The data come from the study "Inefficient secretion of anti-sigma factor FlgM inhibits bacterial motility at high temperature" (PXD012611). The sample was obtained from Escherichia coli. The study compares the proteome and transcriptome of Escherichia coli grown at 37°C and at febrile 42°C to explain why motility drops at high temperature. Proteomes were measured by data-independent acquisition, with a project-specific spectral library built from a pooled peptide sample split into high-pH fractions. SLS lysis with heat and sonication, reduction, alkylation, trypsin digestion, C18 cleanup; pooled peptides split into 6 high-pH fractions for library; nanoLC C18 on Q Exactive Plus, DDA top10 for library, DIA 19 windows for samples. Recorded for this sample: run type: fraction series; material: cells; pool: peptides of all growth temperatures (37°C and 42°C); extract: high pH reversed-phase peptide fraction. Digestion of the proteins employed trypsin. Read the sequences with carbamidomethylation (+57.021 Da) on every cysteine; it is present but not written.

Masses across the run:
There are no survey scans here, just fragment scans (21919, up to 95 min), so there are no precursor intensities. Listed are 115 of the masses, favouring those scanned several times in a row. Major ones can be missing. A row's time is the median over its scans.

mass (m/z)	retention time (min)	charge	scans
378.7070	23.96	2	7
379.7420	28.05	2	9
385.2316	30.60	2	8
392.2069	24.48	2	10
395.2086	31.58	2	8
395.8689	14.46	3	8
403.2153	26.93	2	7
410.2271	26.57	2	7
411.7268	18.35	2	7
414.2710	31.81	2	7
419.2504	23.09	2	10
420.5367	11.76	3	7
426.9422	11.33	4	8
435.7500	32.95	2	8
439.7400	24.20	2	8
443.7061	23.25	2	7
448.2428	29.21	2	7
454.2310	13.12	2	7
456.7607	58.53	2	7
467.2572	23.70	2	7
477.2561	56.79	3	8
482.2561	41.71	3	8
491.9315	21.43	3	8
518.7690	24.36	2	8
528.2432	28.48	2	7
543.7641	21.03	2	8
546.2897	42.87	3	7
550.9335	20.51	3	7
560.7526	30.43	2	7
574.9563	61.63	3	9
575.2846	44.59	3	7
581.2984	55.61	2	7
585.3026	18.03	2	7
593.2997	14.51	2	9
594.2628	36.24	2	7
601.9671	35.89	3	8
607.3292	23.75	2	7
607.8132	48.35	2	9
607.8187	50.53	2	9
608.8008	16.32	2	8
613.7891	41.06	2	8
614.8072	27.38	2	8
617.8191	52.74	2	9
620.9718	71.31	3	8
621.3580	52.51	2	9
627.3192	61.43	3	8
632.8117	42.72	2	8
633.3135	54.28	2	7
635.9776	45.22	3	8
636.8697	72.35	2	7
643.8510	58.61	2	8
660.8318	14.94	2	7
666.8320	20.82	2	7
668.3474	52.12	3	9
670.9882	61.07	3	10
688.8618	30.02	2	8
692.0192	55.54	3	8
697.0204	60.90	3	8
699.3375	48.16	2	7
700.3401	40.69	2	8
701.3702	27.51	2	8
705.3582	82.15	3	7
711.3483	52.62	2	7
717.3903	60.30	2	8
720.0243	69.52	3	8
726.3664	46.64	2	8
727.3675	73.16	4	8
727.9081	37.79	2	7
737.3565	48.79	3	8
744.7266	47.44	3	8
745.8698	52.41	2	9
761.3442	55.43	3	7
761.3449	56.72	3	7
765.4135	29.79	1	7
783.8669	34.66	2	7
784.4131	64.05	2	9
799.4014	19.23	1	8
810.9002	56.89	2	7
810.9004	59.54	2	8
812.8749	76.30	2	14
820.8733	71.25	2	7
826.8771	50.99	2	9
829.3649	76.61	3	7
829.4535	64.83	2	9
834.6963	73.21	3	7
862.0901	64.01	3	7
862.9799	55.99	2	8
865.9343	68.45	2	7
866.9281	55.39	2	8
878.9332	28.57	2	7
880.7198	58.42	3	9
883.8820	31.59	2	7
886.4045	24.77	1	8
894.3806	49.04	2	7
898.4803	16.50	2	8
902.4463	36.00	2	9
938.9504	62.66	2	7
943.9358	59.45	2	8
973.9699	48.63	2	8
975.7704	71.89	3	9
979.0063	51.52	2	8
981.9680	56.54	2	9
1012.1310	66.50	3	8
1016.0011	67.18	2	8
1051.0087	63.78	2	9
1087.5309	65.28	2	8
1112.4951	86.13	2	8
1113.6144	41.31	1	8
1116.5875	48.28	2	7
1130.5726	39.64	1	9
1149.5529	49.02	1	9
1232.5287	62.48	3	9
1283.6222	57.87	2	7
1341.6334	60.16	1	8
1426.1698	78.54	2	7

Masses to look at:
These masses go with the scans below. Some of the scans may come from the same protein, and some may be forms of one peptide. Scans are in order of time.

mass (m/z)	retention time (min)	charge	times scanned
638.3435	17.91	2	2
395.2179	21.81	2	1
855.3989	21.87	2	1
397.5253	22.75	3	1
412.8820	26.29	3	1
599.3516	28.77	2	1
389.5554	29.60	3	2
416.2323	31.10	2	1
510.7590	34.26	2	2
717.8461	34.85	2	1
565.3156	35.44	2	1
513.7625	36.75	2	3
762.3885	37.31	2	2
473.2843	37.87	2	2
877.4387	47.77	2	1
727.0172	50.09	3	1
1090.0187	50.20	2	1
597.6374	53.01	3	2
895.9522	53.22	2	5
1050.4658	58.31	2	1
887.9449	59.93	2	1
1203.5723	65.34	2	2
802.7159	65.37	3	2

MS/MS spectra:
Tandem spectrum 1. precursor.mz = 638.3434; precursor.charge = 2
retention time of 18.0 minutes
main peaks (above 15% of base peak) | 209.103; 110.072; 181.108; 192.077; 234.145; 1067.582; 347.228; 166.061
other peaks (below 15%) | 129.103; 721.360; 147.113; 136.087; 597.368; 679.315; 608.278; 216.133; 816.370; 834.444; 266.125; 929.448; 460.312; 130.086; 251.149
Likeliest peptide: AHGGENIHIISK (99%)
Source protein: Pyruvate kinase I (pykF, P0AD62)
Fragment annotation:
110.072 Imm-H
129.103 y_1-18
130.086 y_1-17
147.113 y_1
181.108 a_2
209.103 b_2
216.133 y_2-18
234.145 y_2
251.149 internal-IH
266.125 b_3
347.228 y_3
460.312 y_4
597.368 y_5
679.315 b_7
816.370 b_8
1067.582 y_10

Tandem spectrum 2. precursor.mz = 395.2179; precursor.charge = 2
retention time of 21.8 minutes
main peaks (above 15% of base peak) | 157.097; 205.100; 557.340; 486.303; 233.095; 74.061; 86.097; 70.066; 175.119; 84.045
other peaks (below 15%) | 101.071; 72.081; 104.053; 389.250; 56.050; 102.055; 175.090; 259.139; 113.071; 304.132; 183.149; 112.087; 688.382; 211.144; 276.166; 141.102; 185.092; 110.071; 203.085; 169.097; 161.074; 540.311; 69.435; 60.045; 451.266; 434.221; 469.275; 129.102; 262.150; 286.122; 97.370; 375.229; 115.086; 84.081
Likeliest peptide: TMAPLTR (99%)
Source protein: Chaperone protein YcdY (ycdY, P75915)
Fragment annotation:
70.066 Imm-P
74.061 a_1
86.097 Imm-L/I
104.053 Imm-M
112.087 Imm-R-17
141.102 internal-AP-28
169.097 internal-AP
175.090 internal-MA-28
175.119 y_1
183.149 internal-PL-28
203.085 internal-MA
205.100 a_2
211.144 internal-PL
233.095 b_2
259.139 y_2-17
276.166 y_2
286.122 b_3-18
304.132 b_3
389.250 y_3
469.275 y_4-17
486.303 y_4
540.311 y_5-17
557.340 y_5
688.382 y_6

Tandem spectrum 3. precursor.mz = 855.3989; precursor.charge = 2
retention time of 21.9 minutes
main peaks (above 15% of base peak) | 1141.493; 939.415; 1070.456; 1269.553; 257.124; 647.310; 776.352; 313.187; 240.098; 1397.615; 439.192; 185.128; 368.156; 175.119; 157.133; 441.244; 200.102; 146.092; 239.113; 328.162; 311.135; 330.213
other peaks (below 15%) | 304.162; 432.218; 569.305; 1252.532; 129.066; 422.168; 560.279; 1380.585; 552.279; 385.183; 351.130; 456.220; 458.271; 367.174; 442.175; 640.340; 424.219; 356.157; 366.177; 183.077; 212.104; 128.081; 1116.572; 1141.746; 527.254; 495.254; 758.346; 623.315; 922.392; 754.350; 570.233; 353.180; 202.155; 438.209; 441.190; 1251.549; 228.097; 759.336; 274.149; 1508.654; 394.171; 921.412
Likeliest peptide: LAQQQAMYESQQER (99%)
Source protein: Probable ATP-binding protein YheS (yheS, P63390)
Fragment annotation:
157.133 a_2
175.119 y_1
185.128 b_2
200.102 internal-AQ
257.124 internal-QQ
304.162 y_2
313.187 b_3
328.162 internal-AQQ
385.183 internal-QQQ
424.219 b_4-17
432.218 y_3
441.244 b_4
456.220 internal-AQQQ
552.279 b_5-17
560.279 y_4
569.305 b_5
623.315 b_6-17
640.340 b_6
647.310 y_5
754.350 b_7-17
758.346 y_6-18
776.352 y_6
921.412 y_7-18
922.392 y_7-17
939.415 y_7
1070.456 y_8
1141.493 y_9
1251.549 y_10-18
1252.532 y_10-17
1269.553 y_10
1380.585 y_11-17
1397.615 y_11
1508.654 y_12-17

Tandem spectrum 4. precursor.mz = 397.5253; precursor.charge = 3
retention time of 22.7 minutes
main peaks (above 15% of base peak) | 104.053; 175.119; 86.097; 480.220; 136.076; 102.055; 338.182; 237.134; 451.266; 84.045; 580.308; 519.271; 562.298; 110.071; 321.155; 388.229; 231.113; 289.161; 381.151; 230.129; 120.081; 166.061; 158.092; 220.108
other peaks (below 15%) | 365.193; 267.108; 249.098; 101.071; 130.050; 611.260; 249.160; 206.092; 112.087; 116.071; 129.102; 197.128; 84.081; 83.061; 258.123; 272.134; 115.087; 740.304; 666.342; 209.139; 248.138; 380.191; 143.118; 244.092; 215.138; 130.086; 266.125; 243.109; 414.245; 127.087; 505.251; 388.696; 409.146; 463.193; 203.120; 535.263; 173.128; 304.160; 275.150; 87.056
Likeliest peptide: VHQDMELYR (99%)
Source protein: Quercetin 2,3-dioxygenase (yhhW, P58116)
Fragment annotation:
84.045 Imm-E-18
86.097 Imm-L/I
101.071 Imm-Q
102.055 Imm-E
104.053 Imm-M
110.071 Imm-H
112.087 Imm-R-17
136.076 Imm-Y
158.092 y_1-17
175.119 y_1
209.139 a_2
237.134 b_2
244.092 internal-QD
266.125 internal-HQ
321.155 y_2-17
338.182 y_2
365.193 b_3
381.151 internal-HQD
451.266 y_3
463.193 b_4-17
480.220 b_4
562.298 y_4-18
580.308 y_4
611.260 b_5
740.304 b_6

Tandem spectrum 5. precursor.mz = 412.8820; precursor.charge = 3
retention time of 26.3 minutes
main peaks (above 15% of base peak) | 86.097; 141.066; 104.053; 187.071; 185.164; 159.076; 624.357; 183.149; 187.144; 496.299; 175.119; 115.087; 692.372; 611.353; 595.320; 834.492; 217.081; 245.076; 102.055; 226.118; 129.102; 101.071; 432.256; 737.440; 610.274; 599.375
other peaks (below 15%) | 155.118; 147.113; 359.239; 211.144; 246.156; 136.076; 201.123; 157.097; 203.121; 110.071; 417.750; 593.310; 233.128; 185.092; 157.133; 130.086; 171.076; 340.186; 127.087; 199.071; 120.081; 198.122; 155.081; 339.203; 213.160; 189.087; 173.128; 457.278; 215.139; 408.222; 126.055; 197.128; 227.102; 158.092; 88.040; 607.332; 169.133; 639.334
Likeliest peptide: ADESPIQHLAR (99%)
Source protein: Probable ATP-binding protein YheS (yheS, P63390)
Fragment annotation:
86.097 Imm-L/I
88.040 Imm-D
101.071 Imm-Q
102.055 Imm-E
110.071 Imm-H
158.092 y_1-17
159.076 a_2
175.119 y_1
187.071 b_2
246.156 y_2
339.203 internal-PIQ
359.239 y_3
417.750 y_7^2
496.299 y_4
607.332 y_5-17
624.357 y_5
737.440 y_6
834.492 y_7

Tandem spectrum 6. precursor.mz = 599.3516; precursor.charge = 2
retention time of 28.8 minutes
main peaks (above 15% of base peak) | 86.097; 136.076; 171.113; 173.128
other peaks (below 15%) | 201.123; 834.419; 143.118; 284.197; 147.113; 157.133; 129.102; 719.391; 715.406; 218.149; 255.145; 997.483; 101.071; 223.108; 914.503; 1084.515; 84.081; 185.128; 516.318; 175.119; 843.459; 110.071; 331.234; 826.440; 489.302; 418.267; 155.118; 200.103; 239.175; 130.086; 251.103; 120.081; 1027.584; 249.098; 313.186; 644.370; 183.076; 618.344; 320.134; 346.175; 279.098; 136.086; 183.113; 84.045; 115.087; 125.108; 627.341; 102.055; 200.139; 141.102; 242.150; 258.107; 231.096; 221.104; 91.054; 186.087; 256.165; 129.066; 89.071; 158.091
Likeliest peptide: VALAQAQGQLAK (99%)
Source protein: Multidrug resistance protein MdtA (mdtA, Q8X7J5)
Fragment annotation:
84.045 Imm-Q-17
84.081 Imm-K-17
86.097 Imm-L/I
101.071 Imm-Q
129.102 y_1-18
130.086 y_1-17
143.118 a_2
147.113 y_1
157.133 internal-AL-28
158.091 internal-QG-28
171.113 b_2
185.128 internal-AL
186.087 internal-QG
200.103 internal-AQ
200.139 y_2-18
201.123 y_2-17
218.149 y_2
242.150 internal-QL
256.165 internal-ALA
284.197 b_3
313.186 internal-LAQ
331.234 y_3
516.318 y_5
627.341 y_6-17
644.370 y_6
715.406 y_7
826.440 y_8-17
843.459 y_8
914.503 y_9
1027.584 y_10
Apparently also in the isolation window: LSYDTEASIAK (2+), giving y_4 418.267, y_5 489.302, y_6 618.344, y_7 719.391, y_8 834.419, y_9 997.483, y_10 1084.515

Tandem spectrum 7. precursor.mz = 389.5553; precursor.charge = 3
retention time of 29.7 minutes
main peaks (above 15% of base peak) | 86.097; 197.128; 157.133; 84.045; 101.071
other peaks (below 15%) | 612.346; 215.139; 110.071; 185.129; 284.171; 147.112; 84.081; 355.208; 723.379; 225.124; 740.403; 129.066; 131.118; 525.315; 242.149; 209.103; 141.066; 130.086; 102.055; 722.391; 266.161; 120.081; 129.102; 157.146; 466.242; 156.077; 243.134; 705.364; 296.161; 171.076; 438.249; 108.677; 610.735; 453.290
Likeliest peptide: ELALQSGLAHK (99%)
Source protein: Pyruvate kinase I (pykF, P0AD62)
Fragment annotation:
84.045 Imm-E-18
84.081 Imm-K-17
86.097 Imm-L/I
101.071 Imm-Q
102.055 a_1
110.071 Imm-H
129.102 y_1-18
130.086 y_1-17
147.112 y_1
157.133 internal-LA-28
185.129 internal-LA
209.103 internal-AH
215.139 a_2
225.124 b_2-18
242.149 internal-LQ
243.134 b_2
266.161 y_2-18
284.171 y_2
296.161 b_3-18
355.208 y_3
525.315 y_5
612.346 y_6
722.391 y_7-18
723.379 y_7-17
740.403 y_7

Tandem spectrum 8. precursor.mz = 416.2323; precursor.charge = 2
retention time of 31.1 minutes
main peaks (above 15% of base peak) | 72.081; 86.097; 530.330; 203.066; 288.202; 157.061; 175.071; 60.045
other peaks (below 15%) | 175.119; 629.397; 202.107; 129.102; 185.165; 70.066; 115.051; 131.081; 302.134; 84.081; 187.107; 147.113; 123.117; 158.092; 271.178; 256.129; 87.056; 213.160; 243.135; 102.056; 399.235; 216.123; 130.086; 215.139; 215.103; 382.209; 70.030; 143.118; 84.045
Likeliest peptide: SDVIEIR (95%)
Source protein: Pyruvate kinase I (pykF, P0AD62)
Fragment annotation:
60.045 a_1
72.081 Imm-V
84.045 Imm-E-18
86.097 Imm-L/I
102.056 Imm-E
158.092 y_1-17
175.071 a_2
175.119 y_1
185.165 internal-VI-28
187.107 internal-DV-28
203.066 b_2
213.160 internal-VI
215.103 internal-DV
215.139 internal-IE-28
243.135 internal-IE
271.178 y_2-17
288.202 y_2
302.134 b_3
399.235 y_3-18
530.330 y_4
629.397 y_5

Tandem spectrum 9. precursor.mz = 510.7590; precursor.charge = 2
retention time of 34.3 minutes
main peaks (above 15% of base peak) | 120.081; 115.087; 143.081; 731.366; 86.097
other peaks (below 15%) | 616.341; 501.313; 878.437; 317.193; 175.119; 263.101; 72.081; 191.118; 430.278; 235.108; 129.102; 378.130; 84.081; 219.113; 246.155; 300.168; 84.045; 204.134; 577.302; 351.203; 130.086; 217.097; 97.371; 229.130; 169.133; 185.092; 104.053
Likeliest peptide: AAFDDAIAAR (99%)
Source protein: Protein HflK (hflK, P0ABC8)
Fragment annotation:
86.097 Imm-L/I
115.087 a_2
120.081 Imm-F
143.081 b_2
175.119 y_1
191.118 internal-AF-28
219.113 internal-AF
229.130 y_2-17
235.108 internal-FD-28
246.155 y_2
263.101 internal-FD
300.168 y_3-17
317.193 y_3
378.130 internal-FDD
430.278 y_4
501.313 y_5
616.341 y_6
731.366 y_7
878.437 y_8

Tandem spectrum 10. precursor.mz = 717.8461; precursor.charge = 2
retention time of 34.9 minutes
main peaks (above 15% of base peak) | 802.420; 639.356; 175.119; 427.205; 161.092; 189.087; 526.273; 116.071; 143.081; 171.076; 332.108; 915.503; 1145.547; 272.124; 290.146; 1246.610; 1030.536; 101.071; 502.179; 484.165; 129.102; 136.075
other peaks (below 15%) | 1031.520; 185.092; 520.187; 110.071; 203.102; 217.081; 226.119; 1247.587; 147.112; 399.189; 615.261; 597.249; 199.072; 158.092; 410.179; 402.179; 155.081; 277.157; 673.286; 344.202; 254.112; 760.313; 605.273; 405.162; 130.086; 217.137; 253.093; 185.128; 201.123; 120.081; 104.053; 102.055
Likeliest peptide: STTDDLYLVHDR (99%)
Source protein: Probable ATP-binding protein YheS (yheS, P63390)
Fragment annotation:
110.071 Imm-H
136.075 Imm-Y
158.092 y_1-17
161.092 a_2
171.076 b_2-18
175.119 y_1
185.092 internal-TT-18
189.087 b_2
199.072 internal-TD-18
203.102 internal-TT
217.081 internal-TD
253.093 internal-HD
272.124 b_3-18
277.157 internal-LY
290.146 y_2
332.108 internal-TDD
405.162 b_4
410.179 y_3-17
427.205 y_3
502.179 b_5-18
520.187 b_5
526.273 y_4
615.261 b_6-18
639.356 y_5
802.420 y_6
915.503 y_7
1030.536 y_8
1145.547 b_10
1246.610 y_10

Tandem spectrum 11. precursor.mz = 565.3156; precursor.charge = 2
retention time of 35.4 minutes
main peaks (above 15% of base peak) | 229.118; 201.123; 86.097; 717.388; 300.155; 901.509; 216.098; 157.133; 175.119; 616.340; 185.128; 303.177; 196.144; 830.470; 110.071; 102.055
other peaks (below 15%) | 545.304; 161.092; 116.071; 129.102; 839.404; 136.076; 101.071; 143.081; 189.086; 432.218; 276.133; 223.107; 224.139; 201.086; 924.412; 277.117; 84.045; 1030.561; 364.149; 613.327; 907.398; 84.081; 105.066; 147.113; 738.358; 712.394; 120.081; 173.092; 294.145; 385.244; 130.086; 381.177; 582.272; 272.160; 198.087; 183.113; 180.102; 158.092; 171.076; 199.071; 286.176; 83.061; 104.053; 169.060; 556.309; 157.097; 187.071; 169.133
Likeliest peptide: VEAITAIEQR (99%)
Source protein: Ribose-5-phosphate isomerase B (rpiB, P37351)
Fragment annotation:
84.045 Imm-E-18
86.097 Imm-L/I
101.071 Imm-Q
102.055 Imm-E
157.133 internal-AI-28
158.092 y_1-17
173.092 internal-TA
175.119 y_1
185.128 internal-AI
201.086 internal-EA
201.123 a_2
229.118 b_2
272.160 a_3
286.176 internal-AIT
300.155 b_3
303.177 y_2
432.218 y_3
545.304 y_4
556.309 parent-18^2
616.340 y_5
717.388 y_6
830.470 y_7
901.509 y_8

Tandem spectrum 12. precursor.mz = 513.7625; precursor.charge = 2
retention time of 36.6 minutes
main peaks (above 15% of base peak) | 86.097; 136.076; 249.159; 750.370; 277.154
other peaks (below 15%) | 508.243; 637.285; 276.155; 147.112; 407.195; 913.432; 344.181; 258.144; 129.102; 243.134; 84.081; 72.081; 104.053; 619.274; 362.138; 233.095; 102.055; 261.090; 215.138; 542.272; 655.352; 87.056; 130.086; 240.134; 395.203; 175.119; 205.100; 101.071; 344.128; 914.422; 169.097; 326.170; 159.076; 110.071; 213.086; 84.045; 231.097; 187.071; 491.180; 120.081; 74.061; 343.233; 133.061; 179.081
Likeliest peptide: LYIETMEK (99%)
Source protein: Protein HflK (hflK, P0ABC8)
Fragment annotation:
74.061 Imm-T
84.045 Imm-E-18
84.081 Imm-K-17
86.097 Imm-L/I
102.055 Imm-E
104.053 Imm-M
129.102 y_1-18
130.086 y_1-17
136.076 Imm-Y
147.112 y_1
205.100 internal-TM-28
213.086 internal-ET-18
215.138 internal-IE-28
231.097 internal-ET
233.095 internal-TM
243.134 internal-IE
249.159 a_2
258.144 y_2-18
261.090 internal-ME
276.155 y_2
277.154 b_2
326.170 internal-IET-18
344.128 internal-ETM-18
344.181 internal-IET
362.138 internal-ETM
407.195 y_3
491.180 internal-ETME
508.243 y_4
619.274 y_5-18
637.285 y_5
750.370 y_6
913.432 y_7

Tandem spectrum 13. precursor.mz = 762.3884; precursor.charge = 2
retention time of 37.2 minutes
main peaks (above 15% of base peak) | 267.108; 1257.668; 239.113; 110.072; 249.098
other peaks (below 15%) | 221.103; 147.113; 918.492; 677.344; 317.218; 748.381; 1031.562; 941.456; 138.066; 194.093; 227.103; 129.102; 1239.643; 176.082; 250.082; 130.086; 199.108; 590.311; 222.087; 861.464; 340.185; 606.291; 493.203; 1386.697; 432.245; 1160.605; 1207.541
Likeliest peptide: HEPELGLASGTDGLK (99%)
Source protein: Ribosomal protein uL3 glutamine methyltransferase (prmB, P39199)
Fragment annotation:
110.072 Imm-H
129.102 y_1-18
130.086 y_1-17
147.113 y_1
199.108 internal-EP-28
227.103 internal-EP
239.113 a_2
249.098 b_2-18
267.108 b_2
317.218 y_3
340.185 internal-PEL
432.245 y_4
493.203 b_4
590.311 y_6
606.291 b_5
677.344 y_7
748.381 y_8
861.464 y_9
918.492 y_10
1031.562 y_11
1160.605 y_12
1207.541 b_12
1239.643 y_13-18
1257.668 y_13
1386.697 y_14

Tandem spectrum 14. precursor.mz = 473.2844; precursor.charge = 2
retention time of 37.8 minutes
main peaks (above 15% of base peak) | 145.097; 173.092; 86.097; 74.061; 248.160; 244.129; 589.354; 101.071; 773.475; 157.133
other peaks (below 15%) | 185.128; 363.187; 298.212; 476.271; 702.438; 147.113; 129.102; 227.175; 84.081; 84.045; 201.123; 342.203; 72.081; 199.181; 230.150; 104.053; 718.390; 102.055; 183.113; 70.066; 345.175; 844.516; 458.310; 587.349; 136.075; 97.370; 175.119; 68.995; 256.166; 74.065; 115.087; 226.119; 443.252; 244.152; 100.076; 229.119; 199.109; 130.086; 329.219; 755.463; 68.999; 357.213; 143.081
Likeliest peptide: TAAILLDTK (99%)
Source protein: Pyruvate kinase I (pykF, P0AD62)
Fragment annotation:
74.061 a_1
84.081 Imm-K-17
86.097 Imm-L/I
115.087 internal-AA-28
129.102 y_1-18
130.086 y_1-17
143.081 internal-AA
145.097 a_2
147.113 y_1
157.133 internal-AI-28
173.092 b_2
185.128 internal-AI
199.181 internal-IL-28
201.123 internal-LD-28
226.119 b_3-18
227.175 internal-IL
229.119 internal-LD
230.150 y_2-18
244.129 b_3
248.160 y_2
256.166 internal-AAI
298.212 internal-AIL
329.219 a_4
342.203 internal-LLD
345.175 y_3-18
357.213 b_4
363.187 y_3
443.252 internal-LLDT
476.271 y_4
589.354 y_5
702.438 y_6
755.463 y_7-18
773.475 y_7
844.516 y_8

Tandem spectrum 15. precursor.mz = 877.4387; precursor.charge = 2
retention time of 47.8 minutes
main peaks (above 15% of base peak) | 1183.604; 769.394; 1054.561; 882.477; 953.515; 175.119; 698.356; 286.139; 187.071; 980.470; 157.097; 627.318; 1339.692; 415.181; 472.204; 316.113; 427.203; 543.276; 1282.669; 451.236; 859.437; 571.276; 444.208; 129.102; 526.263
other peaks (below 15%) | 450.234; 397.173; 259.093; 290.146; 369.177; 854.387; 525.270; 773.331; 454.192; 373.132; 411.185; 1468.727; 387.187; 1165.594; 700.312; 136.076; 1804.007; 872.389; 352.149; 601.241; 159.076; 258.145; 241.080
Likeliest peptide: VGEEGVETALAATVHDR (99%)
Source protein: Histidine biosynthesis bifunctional protein HisIE (hisI, Q9S5G3)
Fragment annotation:
129.102 a_2
157.097 b_2
159.076 internal-GE-28
175.119 y_1
187.071 internal-GE
241.080 internal-EE-18
258.145 a_3
259.093 internal-EE
286.139 b_3
290.146 y_2
316.113 internal-GEE
373.132 internal-GEEG
387.187 a_4
397.173 b_4-18
415.181 b_4
427.203 y_3
444.208 a_5
454.192 b_5-18
472.204 b_5
543.276 a_6
571.276 b_6
627.318 y_5
698.356 y_6
700.312 b_7
769.394 y_7
854.387 b_9-18
872.389 b_9
882.477 y_8
953.515 y_9
1054.561 y_10
1165.594 y_11-18
1183.604 y_11
1282.669 y_12
1339.692 y_13
1468.727 y_14

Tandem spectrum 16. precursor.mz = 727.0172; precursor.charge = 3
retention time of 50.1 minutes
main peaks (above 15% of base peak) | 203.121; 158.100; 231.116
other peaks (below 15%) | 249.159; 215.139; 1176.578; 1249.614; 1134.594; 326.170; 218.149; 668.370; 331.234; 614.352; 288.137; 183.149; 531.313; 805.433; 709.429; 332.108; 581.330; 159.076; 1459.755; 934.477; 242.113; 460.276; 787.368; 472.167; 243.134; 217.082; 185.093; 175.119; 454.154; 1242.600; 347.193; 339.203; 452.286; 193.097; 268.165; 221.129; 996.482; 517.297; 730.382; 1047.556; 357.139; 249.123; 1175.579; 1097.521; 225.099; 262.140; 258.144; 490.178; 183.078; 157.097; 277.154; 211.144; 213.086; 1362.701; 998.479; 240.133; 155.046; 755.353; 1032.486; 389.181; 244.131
Likeliest peptide: MVGTTDDPIDSLEHHAEIAK (99%)
Source protein: Uronate isomerase (uxaC, Q8XAI7)
Fragment annotation:
157.097 internal-VG
159.076 internal-GT
183.149 internal-PI-28
185.093 internal-DP-28
203.121 a_2
211.144 internal-PI
213.086 internal-DP
215.139 internal-LE-28
217.082 internal-TD
218.149 y_2
231.116 b_2
240.133 internal-VGT-18
243.134 internal-LE
258.144 internal-VGT
288.137 b_3
326.170 internal-DPI
331.234 y_3
332.108 internal-TDD
389.181 b_4
460.276 y_4
531.313 y_5
668.370 y_6
730.382 y_13^2
805.433 y_7
934.477 y_8
1047.556 y_9
1134.594 y_10
1249.614 y_11
1362.701 y_12
1459.755 y_13

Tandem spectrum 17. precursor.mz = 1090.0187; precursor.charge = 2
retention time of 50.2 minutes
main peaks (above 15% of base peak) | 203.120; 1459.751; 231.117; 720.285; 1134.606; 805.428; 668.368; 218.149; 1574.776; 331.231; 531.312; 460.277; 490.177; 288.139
The same neutral mass as scan 16, in a different charge state and at about the same time. The peaks in common include that scan's b_3, y_2, y_3, y_4, y_5, y_6, y_7 and y_13.
Likeliest peptide: MVGTTDDPIDSLEHHAEIAK (99%)
Source protein: Uronate isomerase (uxaC, Q8XAI7)
Fragment annotation:
203.120 a_2
218.149 y_2
231.117 b_2
288.139 b_3
331.231 y_3
460.277 y_4
531.312 y_5
668.368 y_6
720.285 b_7
805.428 y_7
1459.751 y_13
1574.776 y_14

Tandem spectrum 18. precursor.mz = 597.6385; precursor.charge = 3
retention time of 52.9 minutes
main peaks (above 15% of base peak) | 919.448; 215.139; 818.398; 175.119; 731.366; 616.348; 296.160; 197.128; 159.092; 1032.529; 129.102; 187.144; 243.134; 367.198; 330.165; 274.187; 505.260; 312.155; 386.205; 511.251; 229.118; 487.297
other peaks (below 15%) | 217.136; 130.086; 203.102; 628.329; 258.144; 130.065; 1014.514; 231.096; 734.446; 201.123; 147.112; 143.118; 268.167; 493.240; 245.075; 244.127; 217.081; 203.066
Likeliest peptide: ELAASGVMLTSDENVVR (99%)
Source protein: Protein HflK (hflK, P0ABC8)
Fragment annotation:
175.119 y_1
203.066 internal-SD
215.139 a_2
217.081 internal-DE-28
243.134 b_2
244.127 internal-SGV
245.075 internal-DE
274.187 y_2
296.160 b_3-18
367.198 b_4-18
487.297 y_4
511.251 b_6-18
628.329 b_7
731.366 y_6
818.398 y_7
919.448 y_8
1014.514 y_9-18
1032.529 y_9

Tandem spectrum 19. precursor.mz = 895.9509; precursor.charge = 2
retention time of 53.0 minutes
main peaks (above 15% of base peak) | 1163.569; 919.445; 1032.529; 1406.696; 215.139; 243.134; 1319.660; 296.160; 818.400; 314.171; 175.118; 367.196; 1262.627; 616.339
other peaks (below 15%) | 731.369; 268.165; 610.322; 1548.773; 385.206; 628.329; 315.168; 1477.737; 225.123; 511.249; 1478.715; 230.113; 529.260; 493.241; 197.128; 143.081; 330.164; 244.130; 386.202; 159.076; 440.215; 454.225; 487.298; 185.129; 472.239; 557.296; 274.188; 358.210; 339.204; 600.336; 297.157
The same neutral mass as scan 18, at another charge and at about the same time. Shared peaks include that scan's b_7, y_1, y_2, y_4, y_6, y_7, y_8 and y_9.
Likeliest peptide: ELAASGVMLTSDENVVR (99%)
Source protein: Protein HflK (hflK, P0ABC8)
Fragment annotation:
143.081 internal-AA
159.076 internal-AS
175.118 y_1
185.129 internal-LA
215.139 a_2
225.123 b_2-18
230.113 internal-AAS
243.134 b_2
244.130 internal-SGV
274.188 y_2
296.160 b_3-18
314.171 b_3
315.168 internal-ASGV
367.196 b_4-18
385.206 b_4
454.225 b_5-18
472.239 b_5
487.298 y_4
511.249 b_6-18
529.260 b_6
600.336 a_7
610.322 b_7-18
616.339 y_5
628.329 b_7
731.369 y_6
818.400 y_7
919.445 y_8
1032.529 y_9
1163.569 y_10
1262.627 y_11
1319.660 y_12
1406.696 y_13
1477.737 y_14
1548.773 y_15

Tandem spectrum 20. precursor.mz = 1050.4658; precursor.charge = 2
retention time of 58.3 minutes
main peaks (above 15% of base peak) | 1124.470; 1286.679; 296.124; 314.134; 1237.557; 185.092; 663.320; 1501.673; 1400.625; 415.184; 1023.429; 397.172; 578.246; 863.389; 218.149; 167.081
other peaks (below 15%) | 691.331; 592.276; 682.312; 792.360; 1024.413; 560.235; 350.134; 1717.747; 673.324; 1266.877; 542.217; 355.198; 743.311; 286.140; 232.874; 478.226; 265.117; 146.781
Likeliest peptide: N(+0.98)GLPSETYITCAEANEMAK (95%)
Source protein: Uncharacterized protein YmgD (ymgD, P0AB46)
Fragment annotation:
167.081 internal-PS-18
185.092 internal-PS
218.149 y_2
286.140 b_3
296.124 internal-PSE-18
314.134 internal-PSE
355.198 internal-GLPS
415.184 internal-PSET
478.226 y_4
578.246 internal-PSETY
592.276 y_5
663.320 y_6
682.312 b_7-18
691.331 internal-PSETYI
792.360 y_7
863.389 b_8
1023.429 y_9
1124.470 y_10
1237.557 b_11
1400.625 y_12
1501.673 y_13
1717.747 y_15

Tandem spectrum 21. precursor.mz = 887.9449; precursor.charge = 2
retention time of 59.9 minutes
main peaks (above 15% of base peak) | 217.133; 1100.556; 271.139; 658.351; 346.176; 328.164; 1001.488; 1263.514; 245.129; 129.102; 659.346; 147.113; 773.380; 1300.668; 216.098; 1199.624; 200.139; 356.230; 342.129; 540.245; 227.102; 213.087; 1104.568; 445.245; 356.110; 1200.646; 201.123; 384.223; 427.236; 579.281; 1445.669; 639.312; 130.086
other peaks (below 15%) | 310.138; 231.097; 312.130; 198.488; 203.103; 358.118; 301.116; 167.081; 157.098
Likeliest peptide: ETPFTVVDIDGPSGNVK (99%)
Source protein: Protein RacC (racC, P15033)
Fragment annotation:
129.102 y_1-18
130.086 y_1-17
147.113 y_1
203.103 a_2
213.087 b_2-18
231.097 b_2
271.139 internal-GNV
310.138 b_3-18
328.164 internal-TPF-18
346.176 internal-TPF
445.245 internal-PFTV
658.351 y_7
773.380 y_8
1001.488 y_10
1100.556 y_11
1199.624 y_12
1300.668 y_13

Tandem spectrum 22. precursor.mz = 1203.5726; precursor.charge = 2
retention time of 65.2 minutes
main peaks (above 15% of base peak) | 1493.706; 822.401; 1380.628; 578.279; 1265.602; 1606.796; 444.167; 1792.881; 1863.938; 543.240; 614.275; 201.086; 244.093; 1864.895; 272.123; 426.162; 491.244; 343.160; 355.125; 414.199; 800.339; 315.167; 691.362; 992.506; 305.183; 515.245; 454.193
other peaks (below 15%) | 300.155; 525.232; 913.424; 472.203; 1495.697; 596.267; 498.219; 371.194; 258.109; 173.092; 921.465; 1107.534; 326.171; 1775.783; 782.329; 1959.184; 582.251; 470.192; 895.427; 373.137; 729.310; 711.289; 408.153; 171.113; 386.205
Likeliest peptide: AEAGDVAN(+0.98)AILDGTDAVMLSGESAK (95%)
Source protein: Pyruvate kinase I (pykF, P0AD62)
Fragment annotation:
171.113 internal-VA
173.092 a_2
201.086 b_2
244.093 internal-AGD
258.109 internal-EAG
272.123 b_3
300.155 internal-N(+0.98)AI
305.183 y_3
343.160 internal-AGDV
371.194 internal-AN(+0.98)AI
373.137 internal-EAGD
426.162 b_5-18
444.167 b_5
491.244 y_5
515.245 a_6
525.232 b_6-18
543.240 b_6
578.279 y_6
596.267 b_7-18
614.275 b_7
691.362 y_7
711.289 b_8-18
729.310 b_8
782.329 b_9-18
800.339 b_9
822.401 y_8
913.424 b_10
921.465 y_9
992.506 y_10
1107.534 y_11
1265.602 y_13
1380.628 y_14
1493.706 y_15
1606.796 y_16

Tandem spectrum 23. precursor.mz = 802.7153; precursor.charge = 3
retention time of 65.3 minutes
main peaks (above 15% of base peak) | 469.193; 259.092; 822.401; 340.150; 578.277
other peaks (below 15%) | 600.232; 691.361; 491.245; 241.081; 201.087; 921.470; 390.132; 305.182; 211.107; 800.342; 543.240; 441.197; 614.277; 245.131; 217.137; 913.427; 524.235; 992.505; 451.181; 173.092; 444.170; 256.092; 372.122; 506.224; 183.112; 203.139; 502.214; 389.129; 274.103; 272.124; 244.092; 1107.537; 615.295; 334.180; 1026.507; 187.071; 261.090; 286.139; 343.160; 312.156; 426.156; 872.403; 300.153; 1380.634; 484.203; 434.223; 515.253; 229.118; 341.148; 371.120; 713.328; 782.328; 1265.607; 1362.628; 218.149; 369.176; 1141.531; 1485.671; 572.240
Same neutral mass as scan 22, in a different charge state and at about the same time. Recurring here: that scan's y_6, y_7, y_8, y_9, y_10, y_11, y_13 and y_14.
Likeliest peptide: AEAGDVAN(+0.98)AILDGTDAVMLSGESAK (98%)
Source protein: Pyruvate kinase I (pykF, P0AD62)
Fragment annotation:
173.092 a_2
201.087 b_2
218.149 y_2
244.092 internal-AGD
256.092 internal-DGT-18
272.124 b_3
274.103 internal-DGT
286.139 internal-DVA
300.153 internal-N(+0.98)AI
305.182 y_3
343.160 internal-AGDV
389.129 internal-DGTD
434.223 y_4
444.170 b_5
491.245 y_5
543.240 b_6
578.277 y_6
614.277 b_7
691.361 y_7
782.328 b_9-18
800.342 b_9
822.401 y_8
913.427 b_10
921.470 y_9
992.505 y_10
1026.507 b_11
1107.537 y_11
1141.531 b_12
1265.607 y_13
1362.628 y_14-18
1380.634 y_14
1485.671 b_16

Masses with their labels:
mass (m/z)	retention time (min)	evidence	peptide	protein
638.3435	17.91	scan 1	AHGGENIHIISK	pykF
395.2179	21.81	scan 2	TMAPLTR	ycdY
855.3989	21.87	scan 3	LAQQQAMYESQQER	yheS
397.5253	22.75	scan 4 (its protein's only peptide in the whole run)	VHQDMELYR	yhhW (rests on one peptide)
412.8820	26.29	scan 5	ADESPIQHLAR	yheS
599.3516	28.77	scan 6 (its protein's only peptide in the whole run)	VALAQAQGQLAK	mdtA (rests on one peptide)
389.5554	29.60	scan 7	ELALQSGLAHK	pykF
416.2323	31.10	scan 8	SDVIEIR	pykF
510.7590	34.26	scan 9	AAFDDAIAAR	hflK
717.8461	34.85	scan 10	STTDDLYLVHDR	yheS
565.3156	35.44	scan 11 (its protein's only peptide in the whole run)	VEAITAIEQR	rpiB (rests on one peptide)
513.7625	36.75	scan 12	LYIETMEK	hflK
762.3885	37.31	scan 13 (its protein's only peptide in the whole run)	HEPELGLASGTDGLK	prmB (rests on one peptide)
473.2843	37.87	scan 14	TAAILLDTK	pykF
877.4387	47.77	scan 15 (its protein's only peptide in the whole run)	VGEEGVETALAATVHDR	hisI (rests on one peptide)
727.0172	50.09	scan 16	MVGTTDDPIDSLEHHAEIAK	uxaC
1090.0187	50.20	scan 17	MVGTTDDPIDSLEHHAEIAK	uxaC
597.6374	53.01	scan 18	ELAASGVMLTSDENVVR	hflK
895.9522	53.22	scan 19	ELAASGVMLTSDENVVR	hflK
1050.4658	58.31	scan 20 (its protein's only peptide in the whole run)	N(+0.98)GLPSETYITCAEANEMAK	ymgD (rests on one peptide)
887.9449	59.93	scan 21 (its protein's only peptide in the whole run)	ETPFTVVDIDGPSGNVK	racC (rests on one peptide)
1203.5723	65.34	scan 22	AEAGDVAN(+0.98)AILDGTDAVMLSGESAK	pykF
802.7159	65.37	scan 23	AEAGDVAN(+0.98)AILDGTDAVMLSGESAK	pykF

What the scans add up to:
- Scans 1, 7, 8, 14, 22 and 23: 5 peptides of Pyruvate kinase I (pykF, P0AD62). These scans cover residues 60-68, 198-204, 209-220, 293-317 and 435-445 of its 470 residues.
- Scans 3, 5 and 10: 3 peptides of Probable ATP-binding protein YheS (yheS, P63390). These scans cover residues 242-255, 390-400 and 492-503 of its 637 residues.
- Scans 9, 12, 18 and 19: 3 peptides of Protein HflK (hflK, P0ABC8). These scans cover residues 142-158, 249-258 and 326-333 of its 419 residues.